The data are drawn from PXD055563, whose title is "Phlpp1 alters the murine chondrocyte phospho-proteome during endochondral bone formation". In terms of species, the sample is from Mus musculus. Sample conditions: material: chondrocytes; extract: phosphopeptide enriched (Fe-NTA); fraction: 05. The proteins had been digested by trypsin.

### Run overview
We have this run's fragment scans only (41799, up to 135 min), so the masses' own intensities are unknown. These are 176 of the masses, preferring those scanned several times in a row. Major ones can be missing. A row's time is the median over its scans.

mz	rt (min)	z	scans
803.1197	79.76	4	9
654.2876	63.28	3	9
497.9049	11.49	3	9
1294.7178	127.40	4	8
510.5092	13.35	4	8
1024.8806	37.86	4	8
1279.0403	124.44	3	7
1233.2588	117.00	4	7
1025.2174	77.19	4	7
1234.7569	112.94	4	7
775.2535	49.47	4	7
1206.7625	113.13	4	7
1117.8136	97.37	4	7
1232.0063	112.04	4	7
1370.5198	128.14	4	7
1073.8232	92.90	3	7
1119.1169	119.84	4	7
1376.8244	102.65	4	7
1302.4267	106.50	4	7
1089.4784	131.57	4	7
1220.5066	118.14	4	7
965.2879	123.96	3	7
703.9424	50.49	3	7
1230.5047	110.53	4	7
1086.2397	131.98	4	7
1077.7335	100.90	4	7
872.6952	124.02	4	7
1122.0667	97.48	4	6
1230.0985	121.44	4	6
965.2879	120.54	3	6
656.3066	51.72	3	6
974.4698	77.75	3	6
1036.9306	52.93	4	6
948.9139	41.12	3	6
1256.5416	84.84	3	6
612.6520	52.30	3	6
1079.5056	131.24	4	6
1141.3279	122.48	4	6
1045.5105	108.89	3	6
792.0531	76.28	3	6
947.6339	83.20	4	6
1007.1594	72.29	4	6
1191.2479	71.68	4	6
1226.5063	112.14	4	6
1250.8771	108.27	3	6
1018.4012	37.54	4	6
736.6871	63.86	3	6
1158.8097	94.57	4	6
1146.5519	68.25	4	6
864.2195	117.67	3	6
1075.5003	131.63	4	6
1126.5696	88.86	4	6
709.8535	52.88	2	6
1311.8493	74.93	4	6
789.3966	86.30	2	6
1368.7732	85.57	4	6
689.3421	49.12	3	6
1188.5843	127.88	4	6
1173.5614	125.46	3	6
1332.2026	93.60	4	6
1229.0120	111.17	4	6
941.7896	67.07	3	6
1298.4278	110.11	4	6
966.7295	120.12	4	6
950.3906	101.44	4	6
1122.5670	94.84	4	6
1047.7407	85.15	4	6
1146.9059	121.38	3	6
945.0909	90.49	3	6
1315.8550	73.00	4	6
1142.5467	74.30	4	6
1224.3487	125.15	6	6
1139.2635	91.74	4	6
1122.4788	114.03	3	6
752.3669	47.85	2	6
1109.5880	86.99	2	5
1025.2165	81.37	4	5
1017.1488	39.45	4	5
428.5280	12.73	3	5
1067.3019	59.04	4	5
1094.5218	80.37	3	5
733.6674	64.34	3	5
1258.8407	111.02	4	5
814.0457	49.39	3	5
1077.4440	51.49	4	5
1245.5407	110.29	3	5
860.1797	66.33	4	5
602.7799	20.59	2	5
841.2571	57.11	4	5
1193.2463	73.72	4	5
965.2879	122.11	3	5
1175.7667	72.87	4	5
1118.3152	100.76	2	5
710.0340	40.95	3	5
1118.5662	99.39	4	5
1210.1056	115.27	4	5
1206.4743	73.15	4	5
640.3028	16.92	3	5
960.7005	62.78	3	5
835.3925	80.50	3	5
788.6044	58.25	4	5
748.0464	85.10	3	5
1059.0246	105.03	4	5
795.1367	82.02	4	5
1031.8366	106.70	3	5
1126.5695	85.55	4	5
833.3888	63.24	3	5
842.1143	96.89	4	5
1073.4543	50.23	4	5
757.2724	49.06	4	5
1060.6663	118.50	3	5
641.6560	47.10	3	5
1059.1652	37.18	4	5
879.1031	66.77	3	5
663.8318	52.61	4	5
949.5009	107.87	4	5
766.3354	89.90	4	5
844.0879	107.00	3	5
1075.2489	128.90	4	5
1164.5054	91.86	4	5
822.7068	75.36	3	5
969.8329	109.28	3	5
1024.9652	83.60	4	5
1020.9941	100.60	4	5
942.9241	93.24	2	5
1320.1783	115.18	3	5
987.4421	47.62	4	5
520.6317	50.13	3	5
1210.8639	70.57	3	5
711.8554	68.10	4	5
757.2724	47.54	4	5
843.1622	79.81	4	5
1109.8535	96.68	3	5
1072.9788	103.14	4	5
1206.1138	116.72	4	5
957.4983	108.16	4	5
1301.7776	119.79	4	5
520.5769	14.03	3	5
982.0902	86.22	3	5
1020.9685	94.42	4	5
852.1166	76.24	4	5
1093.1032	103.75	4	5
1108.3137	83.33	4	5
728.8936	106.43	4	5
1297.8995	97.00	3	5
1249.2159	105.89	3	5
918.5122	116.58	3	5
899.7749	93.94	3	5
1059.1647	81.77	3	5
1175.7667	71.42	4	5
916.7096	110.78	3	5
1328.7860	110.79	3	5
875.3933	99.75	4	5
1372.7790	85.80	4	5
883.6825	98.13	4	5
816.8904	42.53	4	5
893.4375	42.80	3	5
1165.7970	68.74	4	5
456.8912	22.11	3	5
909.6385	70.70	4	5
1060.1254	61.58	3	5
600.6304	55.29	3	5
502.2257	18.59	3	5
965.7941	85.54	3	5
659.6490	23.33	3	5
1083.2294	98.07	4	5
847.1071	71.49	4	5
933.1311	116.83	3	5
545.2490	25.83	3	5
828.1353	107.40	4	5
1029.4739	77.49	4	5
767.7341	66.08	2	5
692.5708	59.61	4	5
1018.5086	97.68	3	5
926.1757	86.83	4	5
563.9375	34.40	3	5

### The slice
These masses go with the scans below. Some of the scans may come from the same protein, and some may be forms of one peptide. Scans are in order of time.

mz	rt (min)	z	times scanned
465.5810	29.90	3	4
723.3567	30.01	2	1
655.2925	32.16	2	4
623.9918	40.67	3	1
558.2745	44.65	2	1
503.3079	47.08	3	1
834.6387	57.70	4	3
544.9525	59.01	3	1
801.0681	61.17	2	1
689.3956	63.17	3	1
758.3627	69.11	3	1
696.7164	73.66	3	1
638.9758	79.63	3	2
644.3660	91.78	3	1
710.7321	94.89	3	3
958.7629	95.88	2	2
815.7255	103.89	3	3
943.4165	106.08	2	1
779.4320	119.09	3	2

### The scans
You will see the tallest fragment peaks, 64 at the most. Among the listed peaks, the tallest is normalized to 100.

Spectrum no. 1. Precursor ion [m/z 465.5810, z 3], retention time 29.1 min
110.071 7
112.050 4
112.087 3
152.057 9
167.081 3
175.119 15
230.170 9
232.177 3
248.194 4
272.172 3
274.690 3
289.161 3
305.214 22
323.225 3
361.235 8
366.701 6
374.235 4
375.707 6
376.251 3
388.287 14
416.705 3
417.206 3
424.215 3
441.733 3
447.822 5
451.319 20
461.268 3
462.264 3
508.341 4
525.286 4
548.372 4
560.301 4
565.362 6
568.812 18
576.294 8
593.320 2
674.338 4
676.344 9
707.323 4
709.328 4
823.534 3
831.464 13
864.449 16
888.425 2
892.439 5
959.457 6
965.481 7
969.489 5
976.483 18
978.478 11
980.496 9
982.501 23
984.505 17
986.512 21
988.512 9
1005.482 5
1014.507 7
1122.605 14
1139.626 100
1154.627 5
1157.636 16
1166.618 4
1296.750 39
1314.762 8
Call: (+304.21)-DSS(+79.97)RGGK(+304.21)
Match probability: 45%
Could also be: (+304.21)-DS(+79.97)SRGGK(+304.21) (45%)
Protein: RNA-binding protein 7 (Rbm7, Q9CQT2)
Interpreted peaks (top candidate): R-NH3 immonium 112.087; intact tag 305.214; y4^2 361.235; b4-H3PO4^2 366.701; y1 451.319; y2 508.341; y3 565.362; b3-H3PO4 576.294

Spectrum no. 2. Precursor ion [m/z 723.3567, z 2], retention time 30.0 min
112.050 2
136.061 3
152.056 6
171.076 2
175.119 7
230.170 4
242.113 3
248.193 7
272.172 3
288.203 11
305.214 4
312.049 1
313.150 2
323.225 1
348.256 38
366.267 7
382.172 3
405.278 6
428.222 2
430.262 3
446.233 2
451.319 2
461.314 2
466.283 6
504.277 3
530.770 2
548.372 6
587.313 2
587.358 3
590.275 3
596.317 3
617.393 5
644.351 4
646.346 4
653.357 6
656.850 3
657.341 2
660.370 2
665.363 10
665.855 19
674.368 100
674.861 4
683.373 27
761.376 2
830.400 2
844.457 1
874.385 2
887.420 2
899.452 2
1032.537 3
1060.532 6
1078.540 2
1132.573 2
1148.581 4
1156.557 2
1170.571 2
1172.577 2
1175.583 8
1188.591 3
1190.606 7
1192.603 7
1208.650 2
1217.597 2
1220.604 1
Call: (+304.21)-RGS(+79.97)QESELR
Match probability: 99%
Protein: Isoform 2 of Calcium/calmodulin-dependent protein kinase type 1D (Camk1d, Q8BW96-2) (or a close relative)
Interpreted peaks: y1 175.119; y2 288.203; intact tag 305.214; b1 461.314; y4 504.277; b7-H3PO4^2 530.770; b8-H3PO4^2 587.313; b3-H3PO4 587.358; a3 657.341; prec-H3PO4^2 674.368; y6 761.376; y7-H3PO4 830.400; b5-H3PO4 844.457; y8-H3PO4 887.420; b7-H3PO4 1060.532

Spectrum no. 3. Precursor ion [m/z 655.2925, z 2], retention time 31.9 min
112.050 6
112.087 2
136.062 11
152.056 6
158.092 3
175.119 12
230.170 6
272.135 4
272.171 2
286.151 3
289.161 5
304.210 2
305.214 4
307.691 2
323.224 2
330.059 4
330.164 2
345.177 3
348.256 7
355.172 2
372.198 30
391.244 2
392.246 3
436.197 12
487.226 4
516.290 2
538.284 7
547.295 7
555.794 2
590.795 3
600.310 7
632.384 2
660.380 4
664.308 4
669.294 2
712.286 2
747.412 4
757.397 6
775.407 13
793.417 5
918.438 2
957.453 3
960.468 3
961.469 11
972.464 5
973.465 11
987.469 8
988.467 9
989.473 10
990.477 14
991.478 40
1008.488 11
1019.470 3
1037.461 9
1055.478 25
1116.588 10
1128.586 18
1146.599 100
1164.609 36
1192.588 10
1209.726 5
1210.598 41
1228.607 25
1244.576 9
Call: (+304.21)-SS(+79.97)SLDM(+15.99)NR
Match probability: 50%
Could also be: (+304.21)-SSS(+79.97)LDM(+15.99)NR (40%); another sequence or form (10%)
Protein: RalBP1-associated Eps domain-containing protein 1 (Reps1, O54916)
Interpreted peaks (top candidate): R-NH3 immonium 112.087; y1-NH3 158.092; y1 175.119; y2-NH3 272.135; y2 289.161; intact tag 305.214; y3-CH4SO 372.198; b1 392.246; y3 436.197; y4-CH4SO 487.226; y5-CH4SO 600.310; y5 664.308

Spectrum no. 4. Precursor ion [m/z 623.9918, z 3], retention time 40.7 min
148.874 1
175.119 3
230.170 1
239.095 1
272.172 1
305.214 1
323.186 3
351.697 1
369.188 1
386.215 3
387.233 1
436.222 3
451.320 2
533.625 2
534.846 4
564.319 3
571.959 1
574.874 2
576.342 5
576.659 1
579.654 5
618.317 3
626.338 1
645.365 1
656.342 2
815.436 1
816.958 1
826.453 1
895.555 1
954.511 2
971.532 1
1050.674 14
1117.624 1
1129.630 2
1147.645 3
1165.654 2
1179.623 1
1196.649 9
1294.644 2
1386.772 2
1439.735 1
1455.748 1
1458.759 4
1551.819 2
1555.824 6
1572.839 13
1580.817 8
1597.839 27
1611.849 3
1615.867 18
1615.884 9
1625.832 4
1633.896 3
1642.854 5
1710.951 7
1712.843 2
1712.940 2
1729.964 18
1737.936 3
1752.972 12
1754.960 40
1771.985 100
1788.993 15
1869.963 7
Call: (+304.21)-RDS(+79.97)GVGASLTRPNR
Match probability: 90%
Protein: StAR-related lipid transfer protein 13 (Stard13, Q923Q2)
Interpreted peaks: y1 175.119; intact tag 305.214; b3-H3PO4^2 323.186; b4-H3PO4^2 351.697; y3-NH3 369.188; y3 386.215; y11^2 564.319; b2 576.342; prec-NH3^3 618.317; y5-NH3 626.338; b3-H3PO4 645.365; y13-H3PO4^2 656.342; y7-NH3 826.453; y9-NH3 954.511; y9 971.532; b9-H3PO4 1129.630; y12-H3PO4 1196.649; b11-H3PO4 1386.772; prec 1869.963

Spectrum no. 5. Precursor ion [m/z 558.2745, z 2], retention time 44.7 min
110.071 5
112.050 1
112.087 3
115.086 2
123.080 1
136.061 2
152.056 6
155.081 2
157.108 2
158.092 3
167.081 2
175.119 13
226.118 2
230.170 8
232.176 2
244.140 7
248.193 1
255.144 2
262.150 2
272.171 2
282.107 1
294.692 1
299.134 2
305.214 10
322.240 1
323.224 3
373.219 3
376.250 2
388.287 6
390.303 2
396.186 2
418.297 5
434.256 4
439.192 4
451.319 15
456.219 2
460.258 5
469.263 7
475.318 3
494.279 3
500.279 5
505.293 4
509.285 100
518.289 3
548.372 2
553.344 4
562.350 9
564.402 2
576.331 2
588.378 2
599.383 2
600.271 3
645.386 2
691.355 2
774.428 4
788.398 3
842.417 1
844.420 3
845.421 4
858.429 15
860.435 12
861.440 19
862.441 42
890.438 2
Call: unknown

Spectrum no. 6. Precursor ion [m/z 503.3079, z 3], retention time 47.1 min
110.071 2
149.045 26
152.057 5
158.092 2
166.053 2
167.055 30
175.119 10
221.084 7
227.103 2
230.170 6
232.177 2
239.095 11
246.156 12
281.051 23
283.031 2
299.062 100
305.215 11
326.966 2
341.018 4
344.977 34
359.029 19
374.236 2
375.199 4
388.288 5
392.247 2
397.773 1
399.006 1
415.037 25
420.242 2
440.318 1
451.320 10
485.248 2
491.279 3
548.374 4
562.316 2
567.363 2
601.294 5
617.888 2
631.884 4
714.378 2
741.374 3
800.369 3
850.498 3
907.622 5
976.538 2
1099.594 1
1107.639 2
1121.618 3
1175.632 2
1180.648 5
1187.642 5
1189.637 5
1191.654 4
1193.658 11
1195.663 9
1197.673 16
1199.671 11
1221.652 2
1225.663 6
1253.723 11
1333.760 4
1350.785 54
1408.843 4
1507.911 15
Call: (+304.21)-GK(+304.21)LPEEAR
Match probability: 90%
Protein: Glucose-6-phosphate isomerase (Gpi, P06745)
Interpreted peaks: y1-NH3 158.092; y1 175.119; y2 246.156; intact tag 305.215; y3 375.199; b2^2 397.773; b5^2 567.363; y5 601.294; b6^2 631.884; y6 714.378; b3 907.622; prec 1507.911

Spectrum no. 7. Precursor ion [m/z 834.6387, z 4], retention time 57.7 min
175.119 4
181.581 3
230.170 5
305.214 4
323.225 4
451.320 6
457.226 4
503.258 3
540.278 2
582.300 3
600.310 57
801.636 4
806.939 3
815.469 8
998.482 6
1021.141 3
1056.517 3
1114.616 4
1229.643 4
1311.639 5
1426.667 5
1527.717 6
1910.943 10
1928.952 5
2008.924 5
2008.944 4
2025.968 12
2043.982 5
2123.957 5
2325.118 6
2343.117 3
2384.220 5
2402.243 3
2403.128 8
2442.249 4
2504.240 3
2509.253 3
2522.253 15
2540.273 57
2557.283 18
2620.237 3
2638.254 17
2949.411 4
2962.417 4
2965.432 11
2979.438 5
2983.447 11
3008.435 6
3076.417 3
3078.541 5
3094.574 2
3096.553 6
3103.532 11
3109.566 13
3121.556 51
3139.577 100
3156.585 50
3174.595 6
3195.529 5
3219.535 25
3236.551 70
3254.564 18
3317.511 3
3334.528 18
Call: (+304.21)-ARS(+79.97)VDALDDINRPGSTESGRSS(+79.97)PPSSGR
Match probability: 75%
Could also be: (+304.21)-ARS(+79.97)VDALDDINRPGSTESGRS(+79.97)SPPSSGR (5%); (+304.21)-ARS(+79.97)VDALDDINRPGSTES(+79.97)GRSSPPSSGR (5%); another sequence or form (15%)
Protein: Lipolysis-stimulated lipoprotein receptor (Lsr, Q99KG5)
Interpreted peaks (top candidate): y1 175.119; intact tag 305.214; b5^2 457.226; y5 503.258; b7-H2O^2 540.278; y6-H2O 582.300; y6 600.310; b12-H3PO4^2 806.939; b5-H3PO4 815.469; y11-H3PO4 1056.517; b8-H3PO4 1114.616; b9-H3PO4 1229.643; y16-H3PO4 1527.717; y19-H3PO4 1910.943; y19 2008.924; y20-H3PO4 2025.968; y20 2123.957; y23-H3PO4 2325.118; b20-H3PO4 2384.220; b22-H3PO4 2638.254

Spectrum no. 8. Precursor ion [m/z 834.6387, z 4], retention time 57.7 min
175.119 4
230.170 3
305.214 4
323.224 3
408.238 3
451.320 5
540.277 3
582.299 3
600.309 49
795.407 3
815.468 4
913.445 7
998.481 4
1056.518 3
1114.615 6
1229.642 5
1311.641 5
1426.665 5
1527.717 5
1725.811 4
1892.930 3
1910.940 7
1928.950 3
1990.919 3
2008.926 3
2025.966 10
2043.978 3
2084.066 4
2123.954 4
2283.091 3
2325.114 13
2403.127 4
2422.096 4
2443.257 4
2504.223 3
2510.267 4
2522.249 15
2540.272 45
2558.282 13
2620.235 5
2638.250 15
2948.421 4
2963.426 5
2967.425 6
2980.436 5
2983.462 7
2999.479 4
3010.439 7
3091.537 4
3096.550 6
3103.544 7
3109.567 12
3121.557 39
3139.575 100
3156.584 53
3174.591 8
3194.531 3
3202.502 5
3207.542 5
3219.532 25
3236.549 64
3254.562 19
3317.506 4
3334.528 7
Call: (+304.21)-ARS(+79.97)VDALDDINRPGSTESGRSS(+79.97)PPSSGR
Match probability: 75%
Could also be: (+304.21)-ARS(+79.97)VDALDDINRPGSTESGRS(+79.97)SPPSSGR (5%); (+304.21)-ARS(+79.97)VDALDDINRPGSTES(+79.97)GRSSPPSSGR (5%)
Protein: Lipolysis-stimulated lipoprotein receptor (Lsr, Q99KG5)
Interpreted peaks (top candidate): y1 175.119; intact tag 305.214; b5-H3PO4^2 408.238; b7-H2O^2 540.277; y6-H2O 582.299; y6 600.309; b5-H3PO4 815.468; b5 913.445; y11-H3PO4 1056.518; b8-H3PO4 1114.615; b9-H3PO4 1229.642; y16-H3PO4 1527.717; y19-H3PO4 1910.940; y19-H2O 1990.919; y19 2008.926; y20-H3PO4 2025.966; b17-H3PO4 2084.066; y20 2123.954; y23-H3PO4 2325.114; b22-H3PO4 2638.250

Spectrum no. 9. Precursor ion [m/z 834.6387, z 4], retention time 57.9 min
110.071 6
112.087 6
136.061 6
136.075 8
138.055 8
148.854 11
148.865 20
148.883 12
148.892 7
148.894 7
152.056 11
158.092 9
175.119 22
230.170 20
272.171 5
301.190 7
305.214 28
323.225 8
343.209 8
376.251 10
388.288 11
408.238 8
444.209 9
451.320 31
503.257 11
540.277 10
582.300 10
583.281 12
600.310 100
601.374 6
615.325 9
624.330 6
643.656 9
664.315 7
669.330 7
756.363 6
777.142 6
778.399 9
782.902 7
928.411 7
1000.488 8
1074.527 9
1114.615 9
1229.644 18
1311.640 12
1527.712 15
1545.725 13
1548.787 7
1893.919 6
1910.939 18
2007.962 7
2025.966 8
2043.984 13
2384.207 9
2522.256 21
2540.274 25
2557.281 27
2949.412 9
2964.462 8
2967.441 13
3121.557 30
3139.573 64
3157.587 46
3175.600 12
Call: (+304.21)-ARS(+79.97)VDALDDINRPGSTESGRSS(+79.97)PPSSGR
Match probability: 80%
Could also be: another sequence or form (20%)
Protein: Lipolysis-stimulated lipoprotein receptor (Lsr, Q99KG5), if the peptide is right
Interpreted peaks: R-NH3 immonium 112.087; y1-NH3 158.092; y1 175.119; b3-H3PO4^2 301.190; intact tag 305.214; b1 376.251; b5-H3PO4^2 408.238; y5 503.257; b7-H2O^2 540.277; y6-H2O 582.300; y6-NH3 583.281; y6 600.310; b3-H3PO4 601.374; b9-H3PO4^2 615.325; b9^2 664.315; y7-H3PO4 669.330; y8-H3PO4 756.363; b8-H3PO4 1114.615; b9-H3PO4 1229.644; y16-H3PO4 1527.712; y19-H3PO4 1910.939; y20-H3PO4 2025.966; b20-H3PO4 2384.207

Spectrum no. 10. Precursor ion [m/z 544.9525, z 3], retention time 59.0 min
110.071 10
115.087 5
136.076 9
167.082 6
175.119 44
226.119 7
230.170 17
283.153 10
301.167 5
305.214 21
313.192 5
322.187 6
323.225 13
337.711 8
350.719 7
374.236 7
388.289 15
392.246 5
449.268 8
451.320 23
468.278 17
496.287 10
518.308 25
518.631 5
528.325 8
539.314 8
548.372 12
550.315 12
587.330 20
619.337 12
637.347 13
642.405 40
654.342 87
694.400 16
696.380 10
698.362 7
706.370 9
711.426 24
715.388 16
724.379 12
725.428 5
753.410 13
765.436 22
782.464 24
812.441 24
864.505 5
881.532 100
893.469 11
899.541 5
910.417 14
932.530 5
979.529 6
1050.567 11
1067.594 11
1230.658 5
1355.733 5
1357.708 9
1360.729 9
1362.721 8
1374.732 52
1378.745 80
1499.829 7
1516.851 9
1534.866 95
Call: (+304.21)-YADVAS(+79.97)PTLRR
Match probability: 99%
Protein: Neuron navigator 2 (Nav2, V9GXT3)
Interpreted peaks: Y immonium 136.076; y1 175.119; intact tag 305.214; y5-NH3^2 313.192; b1 468.278; y4-NH3 528.325; b2 539.314; y5 642.405; b3 654.342; y6-H3PO4 711.426; b4 753.410; y7-H3PO4 782.464; y8-H3PO4 881.532; b6-H3PO4 893.469; y10-H3PO4 1067.594

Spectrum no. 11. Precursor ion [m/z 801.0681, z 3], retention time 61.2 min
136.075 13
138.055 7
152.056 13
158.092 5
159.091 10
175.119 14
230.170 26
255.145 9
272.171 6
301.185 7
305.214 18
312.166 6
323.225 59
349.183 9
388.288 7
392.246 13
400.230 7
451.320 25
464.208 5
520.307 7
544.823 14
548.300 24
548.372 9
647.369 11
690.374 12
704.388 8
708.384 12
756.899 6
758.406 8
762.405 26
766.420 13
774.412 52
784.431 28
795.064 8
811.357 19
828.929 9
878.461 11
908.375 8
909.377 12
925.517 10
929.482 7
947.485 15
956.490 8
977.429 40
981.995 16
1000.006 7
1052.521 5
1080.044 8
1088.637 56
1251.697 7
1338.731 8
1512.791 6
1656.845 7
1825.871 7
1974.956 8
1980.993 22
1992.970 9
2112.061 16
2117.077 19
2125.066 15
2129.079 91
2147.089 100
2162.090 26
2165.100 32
Call: no confident match

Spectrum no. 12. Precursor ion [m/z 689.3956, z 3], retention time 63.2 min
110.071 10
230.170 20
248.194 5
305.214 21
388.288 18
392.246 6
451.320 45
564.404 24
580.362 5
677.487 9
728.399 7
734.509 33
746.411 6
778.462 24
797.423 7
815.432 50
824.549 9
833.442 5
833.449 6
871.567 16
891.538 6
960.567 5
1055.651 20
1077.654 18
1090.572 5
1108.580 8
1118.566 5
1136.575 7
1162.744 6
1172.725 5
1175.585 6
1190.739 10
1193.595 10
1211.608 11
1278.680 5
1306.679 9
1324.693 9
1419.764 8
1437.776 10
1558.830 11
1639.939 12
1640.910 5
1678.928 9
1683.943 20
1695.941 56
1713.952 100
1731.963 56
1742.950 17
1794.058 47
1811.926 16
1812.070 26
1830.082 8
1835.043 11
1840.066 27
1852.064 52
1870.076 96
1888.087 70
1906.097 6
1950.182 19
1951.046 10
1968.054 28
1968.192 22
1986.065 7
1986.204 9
Call: (+304.21)-SK(+304.21)PSS(+79.97)LPTEK(+304.21)
Match probability: 65%
Could also be: (+304.21)-SK(+304.21)PS(+79.97)SLPTEK(+304.21) (25%)
Protein: F-BAR domain only protein 2 (Fcho2, Q3UQN2)
Interpreted peaks (top candidate): intact tag 305.214; b1 392.246; y1 451.320; y2 580.362; y4 778.462; b2 824.549; y5 891.538; y6-H3PO4 960.567; b5-H3PO4 1077.654; b6-H3PO4 1190.739

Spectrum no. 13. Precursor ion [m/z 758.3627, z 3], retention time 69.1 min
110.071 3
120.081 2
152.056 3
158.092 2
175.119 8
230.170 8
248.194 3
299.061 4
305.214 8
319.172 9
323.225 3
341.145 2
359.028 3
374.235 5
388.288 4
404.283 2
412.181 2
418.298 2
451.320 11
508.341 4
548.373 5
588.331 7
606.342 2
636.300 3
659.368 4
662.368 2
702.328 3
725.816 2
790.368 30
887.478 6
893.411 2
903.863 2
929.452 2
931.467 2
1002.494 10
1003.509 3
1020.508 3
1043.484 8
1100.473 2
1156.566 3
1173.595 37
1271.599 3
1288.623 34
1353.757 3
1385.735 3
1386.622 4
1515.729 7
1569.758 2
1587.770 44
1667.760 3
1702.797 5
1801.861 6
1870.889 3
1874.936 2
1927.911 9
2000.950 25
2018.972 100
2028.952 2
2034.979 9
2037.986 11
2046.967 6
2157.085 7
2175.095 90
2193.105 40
Call: (+304.21)-S(+79.97)VDALDDINRPGSTESGR
Match probability: 99%
Protein: Lipolysis-stimulated lipoprotein receptor (Lsr, Q99KG5)
Interpreted peaks: y1-NH3 158.092; y1 175.119; intact tag 305.214; y3 319.172; b3-H3PO4 588.331; y6 636.300; b4-H3PO4 659.368; y13^2 702.328; y8 790.368; b6-H3PO4 887.478; y10-NH3 1043.484; b7 1100.473; y11-NH3 1156.566; y11 1173.595; y12-NH3 1271.599; y12 1288.623; b10-H3PO4 1385.735; y13-NH3 1386.622; y15-H2O 1569.758; y15 1587.770; y16 1702.797; y17 1801.861

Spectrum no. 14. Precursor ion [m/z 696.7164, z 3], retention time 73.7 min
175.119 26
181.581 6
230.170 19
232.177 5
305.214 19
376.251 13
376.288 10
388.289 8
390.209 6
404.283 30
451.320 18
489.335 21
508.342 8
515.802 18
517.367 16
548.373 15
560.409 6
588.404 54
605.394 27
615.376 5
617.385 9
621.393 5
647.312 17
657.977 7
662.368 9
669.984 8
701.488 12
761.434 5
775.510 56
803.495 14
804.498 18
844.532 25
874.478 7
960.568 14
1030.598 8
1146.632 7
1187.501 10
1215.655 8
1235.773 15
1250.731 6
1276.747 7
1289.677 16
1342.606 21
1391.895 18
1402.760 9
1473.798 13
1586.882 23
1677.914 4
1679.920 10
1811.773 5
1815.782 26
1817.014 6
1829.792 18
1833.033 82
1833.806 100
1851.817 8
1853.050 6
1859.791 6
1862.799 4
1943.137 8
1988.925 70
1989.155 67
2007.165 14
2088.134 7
Call: (+304.21)-VIAISGDADS(+79.97)PAK(+304.21)R
Match probability: 99%
Protein: Retinoblastoma-like protein 1 (Rbl1, Q64701)
Interpreted peaks: y1 175.119; intact tag 305.214; a1 376.288; b1 404.283; y7-H3PO4^2 515.802; b2 517.367; a3 560.409; b3 588.404; b4 701.488; y4 775.510; y5-H3PO4 844.532; b7 960.568; y7-H3PO4 1030.598; b9 1146.632; b10-H3PO4 1215.655; y10-H3PO4 1289.677; y11-H3PO4 1402.760; y12-H3PO4 1473.798; y13-H3PO4 1586.882; prec 2088.134

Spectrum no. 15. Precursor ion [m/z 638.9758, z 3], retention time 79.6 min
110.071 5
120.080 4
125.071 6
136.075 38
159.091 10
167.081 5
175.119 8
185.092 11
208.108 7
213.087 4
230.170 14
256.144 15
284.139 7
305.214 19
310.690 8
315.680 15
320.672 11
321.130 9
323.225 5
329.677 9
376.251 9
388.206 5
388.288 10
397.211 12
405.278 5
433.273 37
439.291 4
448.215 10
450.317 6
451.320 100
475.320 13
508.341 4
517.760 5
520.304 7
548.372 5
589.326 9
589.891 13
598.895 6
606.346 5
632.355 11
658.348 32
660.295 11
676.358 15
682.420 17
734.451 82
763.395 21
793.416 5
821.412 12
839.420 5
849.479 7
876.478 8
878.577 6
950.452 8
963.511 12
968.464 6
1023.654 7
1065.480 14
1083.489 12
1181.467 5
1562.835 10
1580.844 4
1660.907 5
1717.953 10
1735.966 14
Call: (+304.21)-QSS(+79.97)SYEDPWK(+304.21)
Match probability: 75%
Could also be: (+304.21)-QSSS(+79.97)YEDPWK(+304.21) (20%)
Protein: RalBP1-associated Eps domain-containing protein 1 (Reps1, O54916)
Interpreted peaks (top candidate): Y immonium 136.075; W immonium 159.091; internal DP-CO 185.092; internal DP 213.087; internal PW-CO 256.144; internal PW 284.139; intact tag 305.214; y2-NH3^2 310.690; a1 405.278; b1 433.273; y1 451.320; b2 520.304; b3-H3PO4 589.326; b4-H3PO4 676.358; y3 734.451; b5-H3PO4 839.420; y4 849.479; b6-H3PO4 968.464; b7-H3PO4 1083.489; b7 1181.467

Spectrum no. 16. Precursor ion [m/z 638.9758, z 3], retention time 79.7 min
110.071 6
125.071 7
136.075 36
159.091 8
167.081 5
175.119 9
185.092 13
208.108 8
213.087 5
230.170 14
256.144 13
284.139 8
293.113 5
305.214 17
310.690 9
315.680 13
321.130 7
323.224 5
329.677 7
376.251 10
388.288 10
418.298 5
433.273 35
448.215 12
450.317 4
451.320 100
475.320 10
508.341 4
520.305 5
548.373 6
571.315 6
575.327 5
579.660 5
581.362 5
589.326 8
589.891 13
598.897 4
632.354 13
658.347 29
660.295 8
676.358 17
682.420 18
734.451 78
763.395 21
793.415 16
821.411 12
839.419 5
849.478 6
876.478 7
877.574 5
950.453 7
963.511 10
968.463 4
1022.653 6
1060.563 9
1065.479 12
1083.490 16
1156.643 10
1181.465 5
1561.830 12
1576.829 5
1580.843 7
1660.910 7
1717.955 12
Call: (+304.21)-QSS(+79.97)SYEDPWK(+304.21)
Match probability: 75%
Could also be: (+304.21)-QSSS(+79.97)YEDPWK(+304.21) (20%)
Protein: RalBP1-associated Eps domain-containing protein 1 (Reps1, O54916)
Interpreted peaks (top candidate): Y immonium 136.075; W immonium 159.091; internal DP-CO 185.092; internal DP 213.087; internal PW-CO 256.144; internal PW 284.139; internal YE 293.113; intact tag 305.214; y2-NH3^2 310.690; b1 433.273; y1 451.320; b2 520.305; b3-H3PO4 589.326; b4-H3PO4 676.358; y3 734.451; b5-H3PO4 839.419; y4 849.478; b6-H3PO4 968.463; b7-H3PO4 1083.490; b7 1181.465

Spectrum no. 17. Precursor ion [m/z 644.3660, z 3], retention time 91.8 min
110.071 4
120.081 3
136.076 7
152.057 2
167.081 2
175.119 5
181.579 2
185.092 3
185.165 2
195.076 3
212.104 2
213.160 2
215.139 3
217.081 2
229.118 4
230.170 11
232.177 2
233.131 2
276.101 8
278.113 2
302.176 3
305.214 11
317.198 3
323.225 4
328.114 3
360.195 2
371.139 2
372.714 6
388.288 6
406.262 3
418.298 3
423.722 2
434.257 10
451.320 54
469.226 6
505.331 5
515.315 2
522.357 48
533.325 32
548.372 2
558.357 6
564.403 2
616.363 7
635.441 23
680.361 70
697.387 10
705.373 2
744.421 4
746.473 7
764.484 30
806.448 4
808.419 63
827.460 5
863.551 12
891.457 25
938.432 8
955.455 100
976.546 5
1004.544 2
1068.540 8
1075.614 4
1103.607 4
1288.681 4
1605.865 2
Call: (+304.21)-EVM(+15.99)QM(+15.99)LVELAK(+304.21)
Match probability: 99%
Protein: Glucose-6-phosphate isomerase (Gpi, P06745)
Interpreted peaks: internal LV-CO 185.165; internal LV 213.160; internal VE 229.118; internal M(+15.99)Q 276.101; intact tag 305.214; internal M(+15.99)LV 360.195; a1 406.262; b1 434.257; y1 451.320; a2 505.331; b2-H2O 515.315; y2 522.357; b2 533.325; b3-CH4SO 616.363; y3 635.441; b3 680.361; b4-CH4SO 744.421; y4-H2O 746.473; y4 764.484; b4 808.419; y5 863.551; b5-CH4SO 891.457; b5-NH3 938.432; b5 955.455; b6-CH4SO 1004.544; b6 1068.540; b7-CH4SO 1103.607

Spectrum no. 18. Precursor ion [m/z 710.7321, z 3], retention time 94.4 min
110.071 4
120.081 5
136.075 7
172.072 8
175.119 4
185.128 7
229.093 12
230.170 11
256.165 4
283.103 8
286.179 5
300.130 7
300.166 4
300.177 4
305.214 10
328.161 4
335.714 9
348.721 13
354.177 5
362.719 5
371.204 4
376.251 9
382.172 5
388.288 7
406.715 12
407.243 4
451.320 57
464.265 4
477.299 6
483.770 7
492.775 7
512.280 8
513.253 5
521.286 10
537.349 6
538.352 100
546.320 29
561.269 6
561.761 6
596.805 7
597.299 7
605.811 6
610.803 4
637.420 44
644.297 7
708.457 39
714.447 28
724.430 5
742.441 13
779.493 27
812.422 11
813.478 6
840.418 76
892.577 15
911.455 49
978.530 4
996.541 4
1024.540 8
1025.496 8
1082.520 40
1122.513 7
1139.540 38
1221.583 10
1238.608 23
Call: (+304.21)-ATS(+79.97)PVANGGVLAAVSK(+304.21)
Match probability: 98%
Protein: Protein KTI12 homolog (Kti12, Q9D1R2)
Interpreted peaks: internal NG 172.072; internal LA 185.128; internal NGG 229.093; internal LAA 256.165; internal ANGG 300.130; intact tag 305.214; internal NGGV 328.161; b1 376.251; y1 451.320; b2 477.299; y2 538.352; b3-H3PO4 546.320; y3 637.420; b3 644.297; y4 708.457; b5-H3PO4 742.441; y5 779.493; a5 812.422; b6-H3PO4 813.478; b5 840.418; y6 892.577; b6 911.455; b7 1025.496; b8 1082.520; b9-NH3 1122.513; b9 1139.540; b10-NH3 1221.583; b10 1238.608

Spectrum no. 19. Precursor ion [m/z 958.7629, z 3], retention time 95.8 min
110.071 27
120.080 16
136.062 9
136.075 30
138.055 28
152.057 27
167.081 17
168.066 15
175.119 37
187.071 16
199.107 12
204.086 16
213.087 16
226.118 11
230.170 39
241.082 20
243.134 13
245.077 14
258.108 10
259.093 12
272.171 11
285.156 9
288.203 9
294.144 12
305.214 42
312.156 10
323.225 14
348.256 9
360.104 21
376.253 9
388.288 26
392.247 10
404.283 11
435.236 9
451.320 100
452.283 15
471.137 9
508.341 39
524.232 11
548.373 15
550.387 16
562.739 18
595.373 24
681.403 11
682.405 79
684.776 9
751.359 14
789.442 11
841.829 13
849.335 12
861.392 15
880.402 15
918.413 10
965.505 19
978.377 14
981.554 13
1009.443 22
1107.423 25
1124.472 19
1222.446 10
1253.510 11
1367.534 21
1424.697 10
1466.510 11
Call: (+304.21)-FDS(+79.97)DEEDEDAENLEAVSSGK(+304.21)
Match probability: 99%
Protein: Arginine/serine-rich protein PNISR (Pnisr, A2AJT4)
Interpreted peaks: F immonium 120.080; intact tag 305.214; internal DED 360.104; y1 451.320; b1 452.283; y2 508.341; y3 595.373; y4 682.405; b4-H3PO4 751.359; b4 849.335; b5-H3PO4 880.402; b5 978.377; y7 981.554; b6-H3PO4 1009.443; b6 1107.423; b7-H3PO4 1124.472; b7 1222.446; b8-H3PO4 1253.510; b9 1466.510

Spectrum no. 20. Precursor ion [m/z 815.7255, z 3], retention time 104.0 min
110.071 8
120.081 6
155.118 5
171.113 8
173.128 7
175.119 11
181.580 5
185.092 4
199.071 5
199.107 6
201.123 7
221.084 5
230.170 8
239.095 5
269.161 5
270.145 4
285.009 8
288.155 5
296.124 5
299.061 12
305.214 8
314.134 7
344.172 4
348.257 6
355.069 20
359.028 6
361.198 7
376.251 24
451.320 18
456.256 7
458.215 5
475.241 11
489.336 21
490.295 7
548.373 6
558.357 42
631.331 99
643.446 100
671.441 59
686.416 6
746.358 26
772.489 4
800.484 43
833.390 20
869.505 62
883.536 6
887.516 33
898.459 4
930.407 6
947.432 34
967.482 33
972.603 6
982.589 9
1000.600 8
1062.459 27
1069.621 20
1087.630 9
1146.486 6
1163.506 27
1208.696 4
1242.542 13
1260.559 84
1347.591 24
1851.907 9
Call: (+304.21)-ALSIES(+79.97)LSPTDNSN(+0.98)GVNWR
Match probability: 90%
Protein: StAR-related lipid transfer protein 13 (Stard13, Q923Q2)
Interpreted peaks: internal PT-CO 171.113; internal LS-CO 173.128; y1 175.119; internal SP 185.092; internal PT 199.107; internal LS 201.123; internal PTD-H2O 296.124; intact tag 305.214; internal PTD 314.134; y2-NH3 344.172; a1 348.257; y2 361.198; b1 376.251; y3-NH3 458.215; y3 475.241; b2 489.336; a3 548.373; b3-H2O 558.357; y5 631.331; b4-H2O 671.441; y6 746.358; b5-H2O 800.484; y7 833.390; b6-H3PO4 887.516; y8-NH3 930.407; y8 947.432; b6-H2O 967.482; b7-H3PO4 1000.600; y9 1062.459; b8-H3PO4 1087.630; y10-NH3 1146.486; y10 1163.506; y11-H2O 1242.542; y11 1260.559; y12 1347.591

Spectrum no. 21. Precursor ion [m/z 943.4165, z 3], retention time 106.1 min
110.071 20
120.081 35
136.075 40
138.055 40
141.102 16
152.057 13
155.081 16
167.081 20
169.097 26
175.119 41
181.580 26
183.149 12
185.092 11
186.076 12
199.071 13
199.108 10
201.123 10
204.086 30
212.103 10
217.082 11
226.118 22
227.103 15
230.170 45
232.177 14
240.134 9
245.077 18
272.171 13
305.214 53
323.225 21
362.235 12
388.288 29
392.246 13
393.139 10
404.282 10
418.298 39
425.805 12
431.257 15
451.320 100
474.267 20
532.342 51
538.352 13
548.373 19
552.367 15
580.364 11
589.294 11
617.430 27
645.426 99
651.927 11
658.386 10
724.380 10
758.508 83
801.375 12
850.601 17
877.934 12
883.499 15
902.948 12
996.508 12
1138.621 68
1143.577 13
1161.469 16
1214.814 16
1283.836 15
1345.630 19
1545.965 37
Call: none found

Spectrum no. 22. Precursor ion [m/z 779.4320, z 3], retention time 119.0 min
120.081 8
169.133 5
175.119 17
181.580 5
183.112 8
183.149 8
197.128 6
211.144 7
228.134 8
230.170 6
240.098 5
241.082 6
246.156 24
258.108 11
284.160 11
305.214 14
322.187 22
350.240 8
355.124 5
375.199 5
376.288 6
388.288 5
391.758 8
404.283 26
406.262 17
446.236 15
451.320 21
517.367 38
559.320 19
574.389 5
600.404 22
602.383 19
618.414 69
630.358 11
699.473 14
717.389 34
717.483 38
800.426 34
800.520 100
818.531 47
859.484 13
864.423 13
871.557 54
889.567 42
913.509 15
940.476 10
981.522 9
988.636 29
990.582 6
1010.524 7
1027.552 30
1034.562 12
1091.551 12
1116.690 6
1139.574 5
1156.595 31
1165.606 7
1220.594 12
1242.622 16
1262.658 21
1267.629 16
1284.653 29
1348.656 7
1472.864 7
Call: (+304.21)-VLTVTAVQENLM(+15.99)SALAEAR
Match probability: 99%
Protein: Trifunctional purine biosynthetic protein adenosine-3 (Gart, Q64737)
Interpreted peaks: y1 175.119; internal VQ 228.134; internal QE-H2O 240.098; y2 246.156; internal QE 258.108; intact tag 305.214; y3 375.199; a1 376.288; b1 404.283; y4 446.236; b2 517.367; y5 559.320; b3-H2O 600.404; b3 618.414; y6 630.358; b4-H2O 699.473; y7 717.389; b4 717.483; y8-CH4SO 800.426; b5-H2O 800.520; b5 818.531; y8 864.423; b6-H2O 871.557; b6 889.567; y9-CH4SO 913.509; b7 988.636; y10-CH4SO 1027.552; y10 1091.551; b8 1116.690; y11-CH4SO 1156.595; y11 1220.594; y12-CH4SO 1284.653; y12 1348.656; b11 1472.864

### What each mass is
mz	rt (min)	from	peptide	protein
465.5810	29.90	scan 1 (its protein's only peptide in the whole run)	(+304.21)-DSS(+79.97)RGGK(+304.21) (site uncertain)	Rbm7 (rests on one peptide)
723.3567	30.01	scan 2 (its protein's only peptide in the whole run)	(+304.21)-RGS(+79.97)QESELR	Camk1d (or a close relative) (rests on one peptide)
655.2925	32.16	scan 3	(+304.21)-SS(+79.97)SLDM(+15.99)NR (site uncertain)	Reps1
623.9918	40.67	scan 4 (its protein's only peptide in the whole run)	(+304.21)-RDS(+79.97)GVGASLTRPNR	Stard13 (rests on one peptide)
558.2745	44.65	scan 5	no label	-
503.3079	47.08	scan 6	(+304.21)-GK(+304.21)LPEEAR	Gpi
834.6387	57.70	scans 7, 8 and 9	(+304.21)-ARS(+79.97)VDALDDINRPGSTESGRSS(+79.97)PPSSGR (uncertain)	Lsr, if the peptide is right
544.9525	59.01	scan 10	(+304.21)-YADVAS(+79.97)PTLRR	Nav2
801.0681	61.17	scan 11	no label	-
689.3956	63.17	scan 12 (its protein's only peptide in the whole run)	(+304.21)-SK(+304.21)PSS(+79.97)LPTEK(+304.21) (site uncertain)	Fcho2 (rests on one peptide)
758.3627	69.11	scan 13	(+304.21)-S(+79.97)VDALDDINRPGSTESGR	Lsr
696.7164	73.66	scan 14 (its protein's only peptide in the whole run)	(+304.21)-VIAISGDADS(+79.97)PAK(+304.21)R	Rbl1 (rests on one peptide)
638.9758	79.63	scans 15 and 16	(+304.21)-QSS(+79.97)SYEDPWK(+304.21) (site uncertain)	Reps1
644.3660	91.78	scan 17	(+304.21)-EVM(+15.99)QM(+15.99)LVELAK(+304.21)	Gpi
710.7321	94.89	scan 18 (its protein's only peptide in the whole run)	(+304.21)-ATS(+79.97)PVANGGVLAAVSK(+304.21)	Kti12 (rests on one peptide)
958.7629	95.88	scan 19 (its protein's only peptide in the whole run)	(+304.21)-FDS(+79.97)DEEDEDAENLEAVSSGK(+304.21)	Pnisr (rests on one peptide)
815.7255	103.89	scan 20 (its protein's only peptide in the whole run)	(+304.21)-ALSIES(+79.97)LSPTDNSN(+0.98)GVNWR	Stard13 (rests on one peptide)
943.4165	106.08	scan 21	no label	-
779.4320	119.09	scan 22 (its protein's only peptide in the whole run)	(+304.21)-VLTVTAVQENLM(+15.99)SALAEAR	Gart (rests on one peptide)

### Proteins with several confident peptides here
- Scans 3, 15 and 16: 2 peptides of RalBP1-associated Eps domain-containing protein 1 (Reps1, O54916). These scans cover residues 271-280 and 559-566 of its 795 residues.
- Scans 4 and 20: 2 peptides of StAR-related lipid transfer protein 13 (Stard13, Q923Q2). These scans cover residues 409-427 and 570-583 of its 1113 residues.
- Scans 6 and 17: 2 peptides of Glucose-6-phosphate isomerase (Gpi, P06745). These scans cover residues 63-73 and 439-446 of its 558 residues.
- Scans 7, 8 and 13: 2 peptides of Lipolysis-stimulated lipoprotein receptor (Lsr, Q99KG5). These scans cover residues 434-461 of its 594 residues. Scan 9 may belong here too.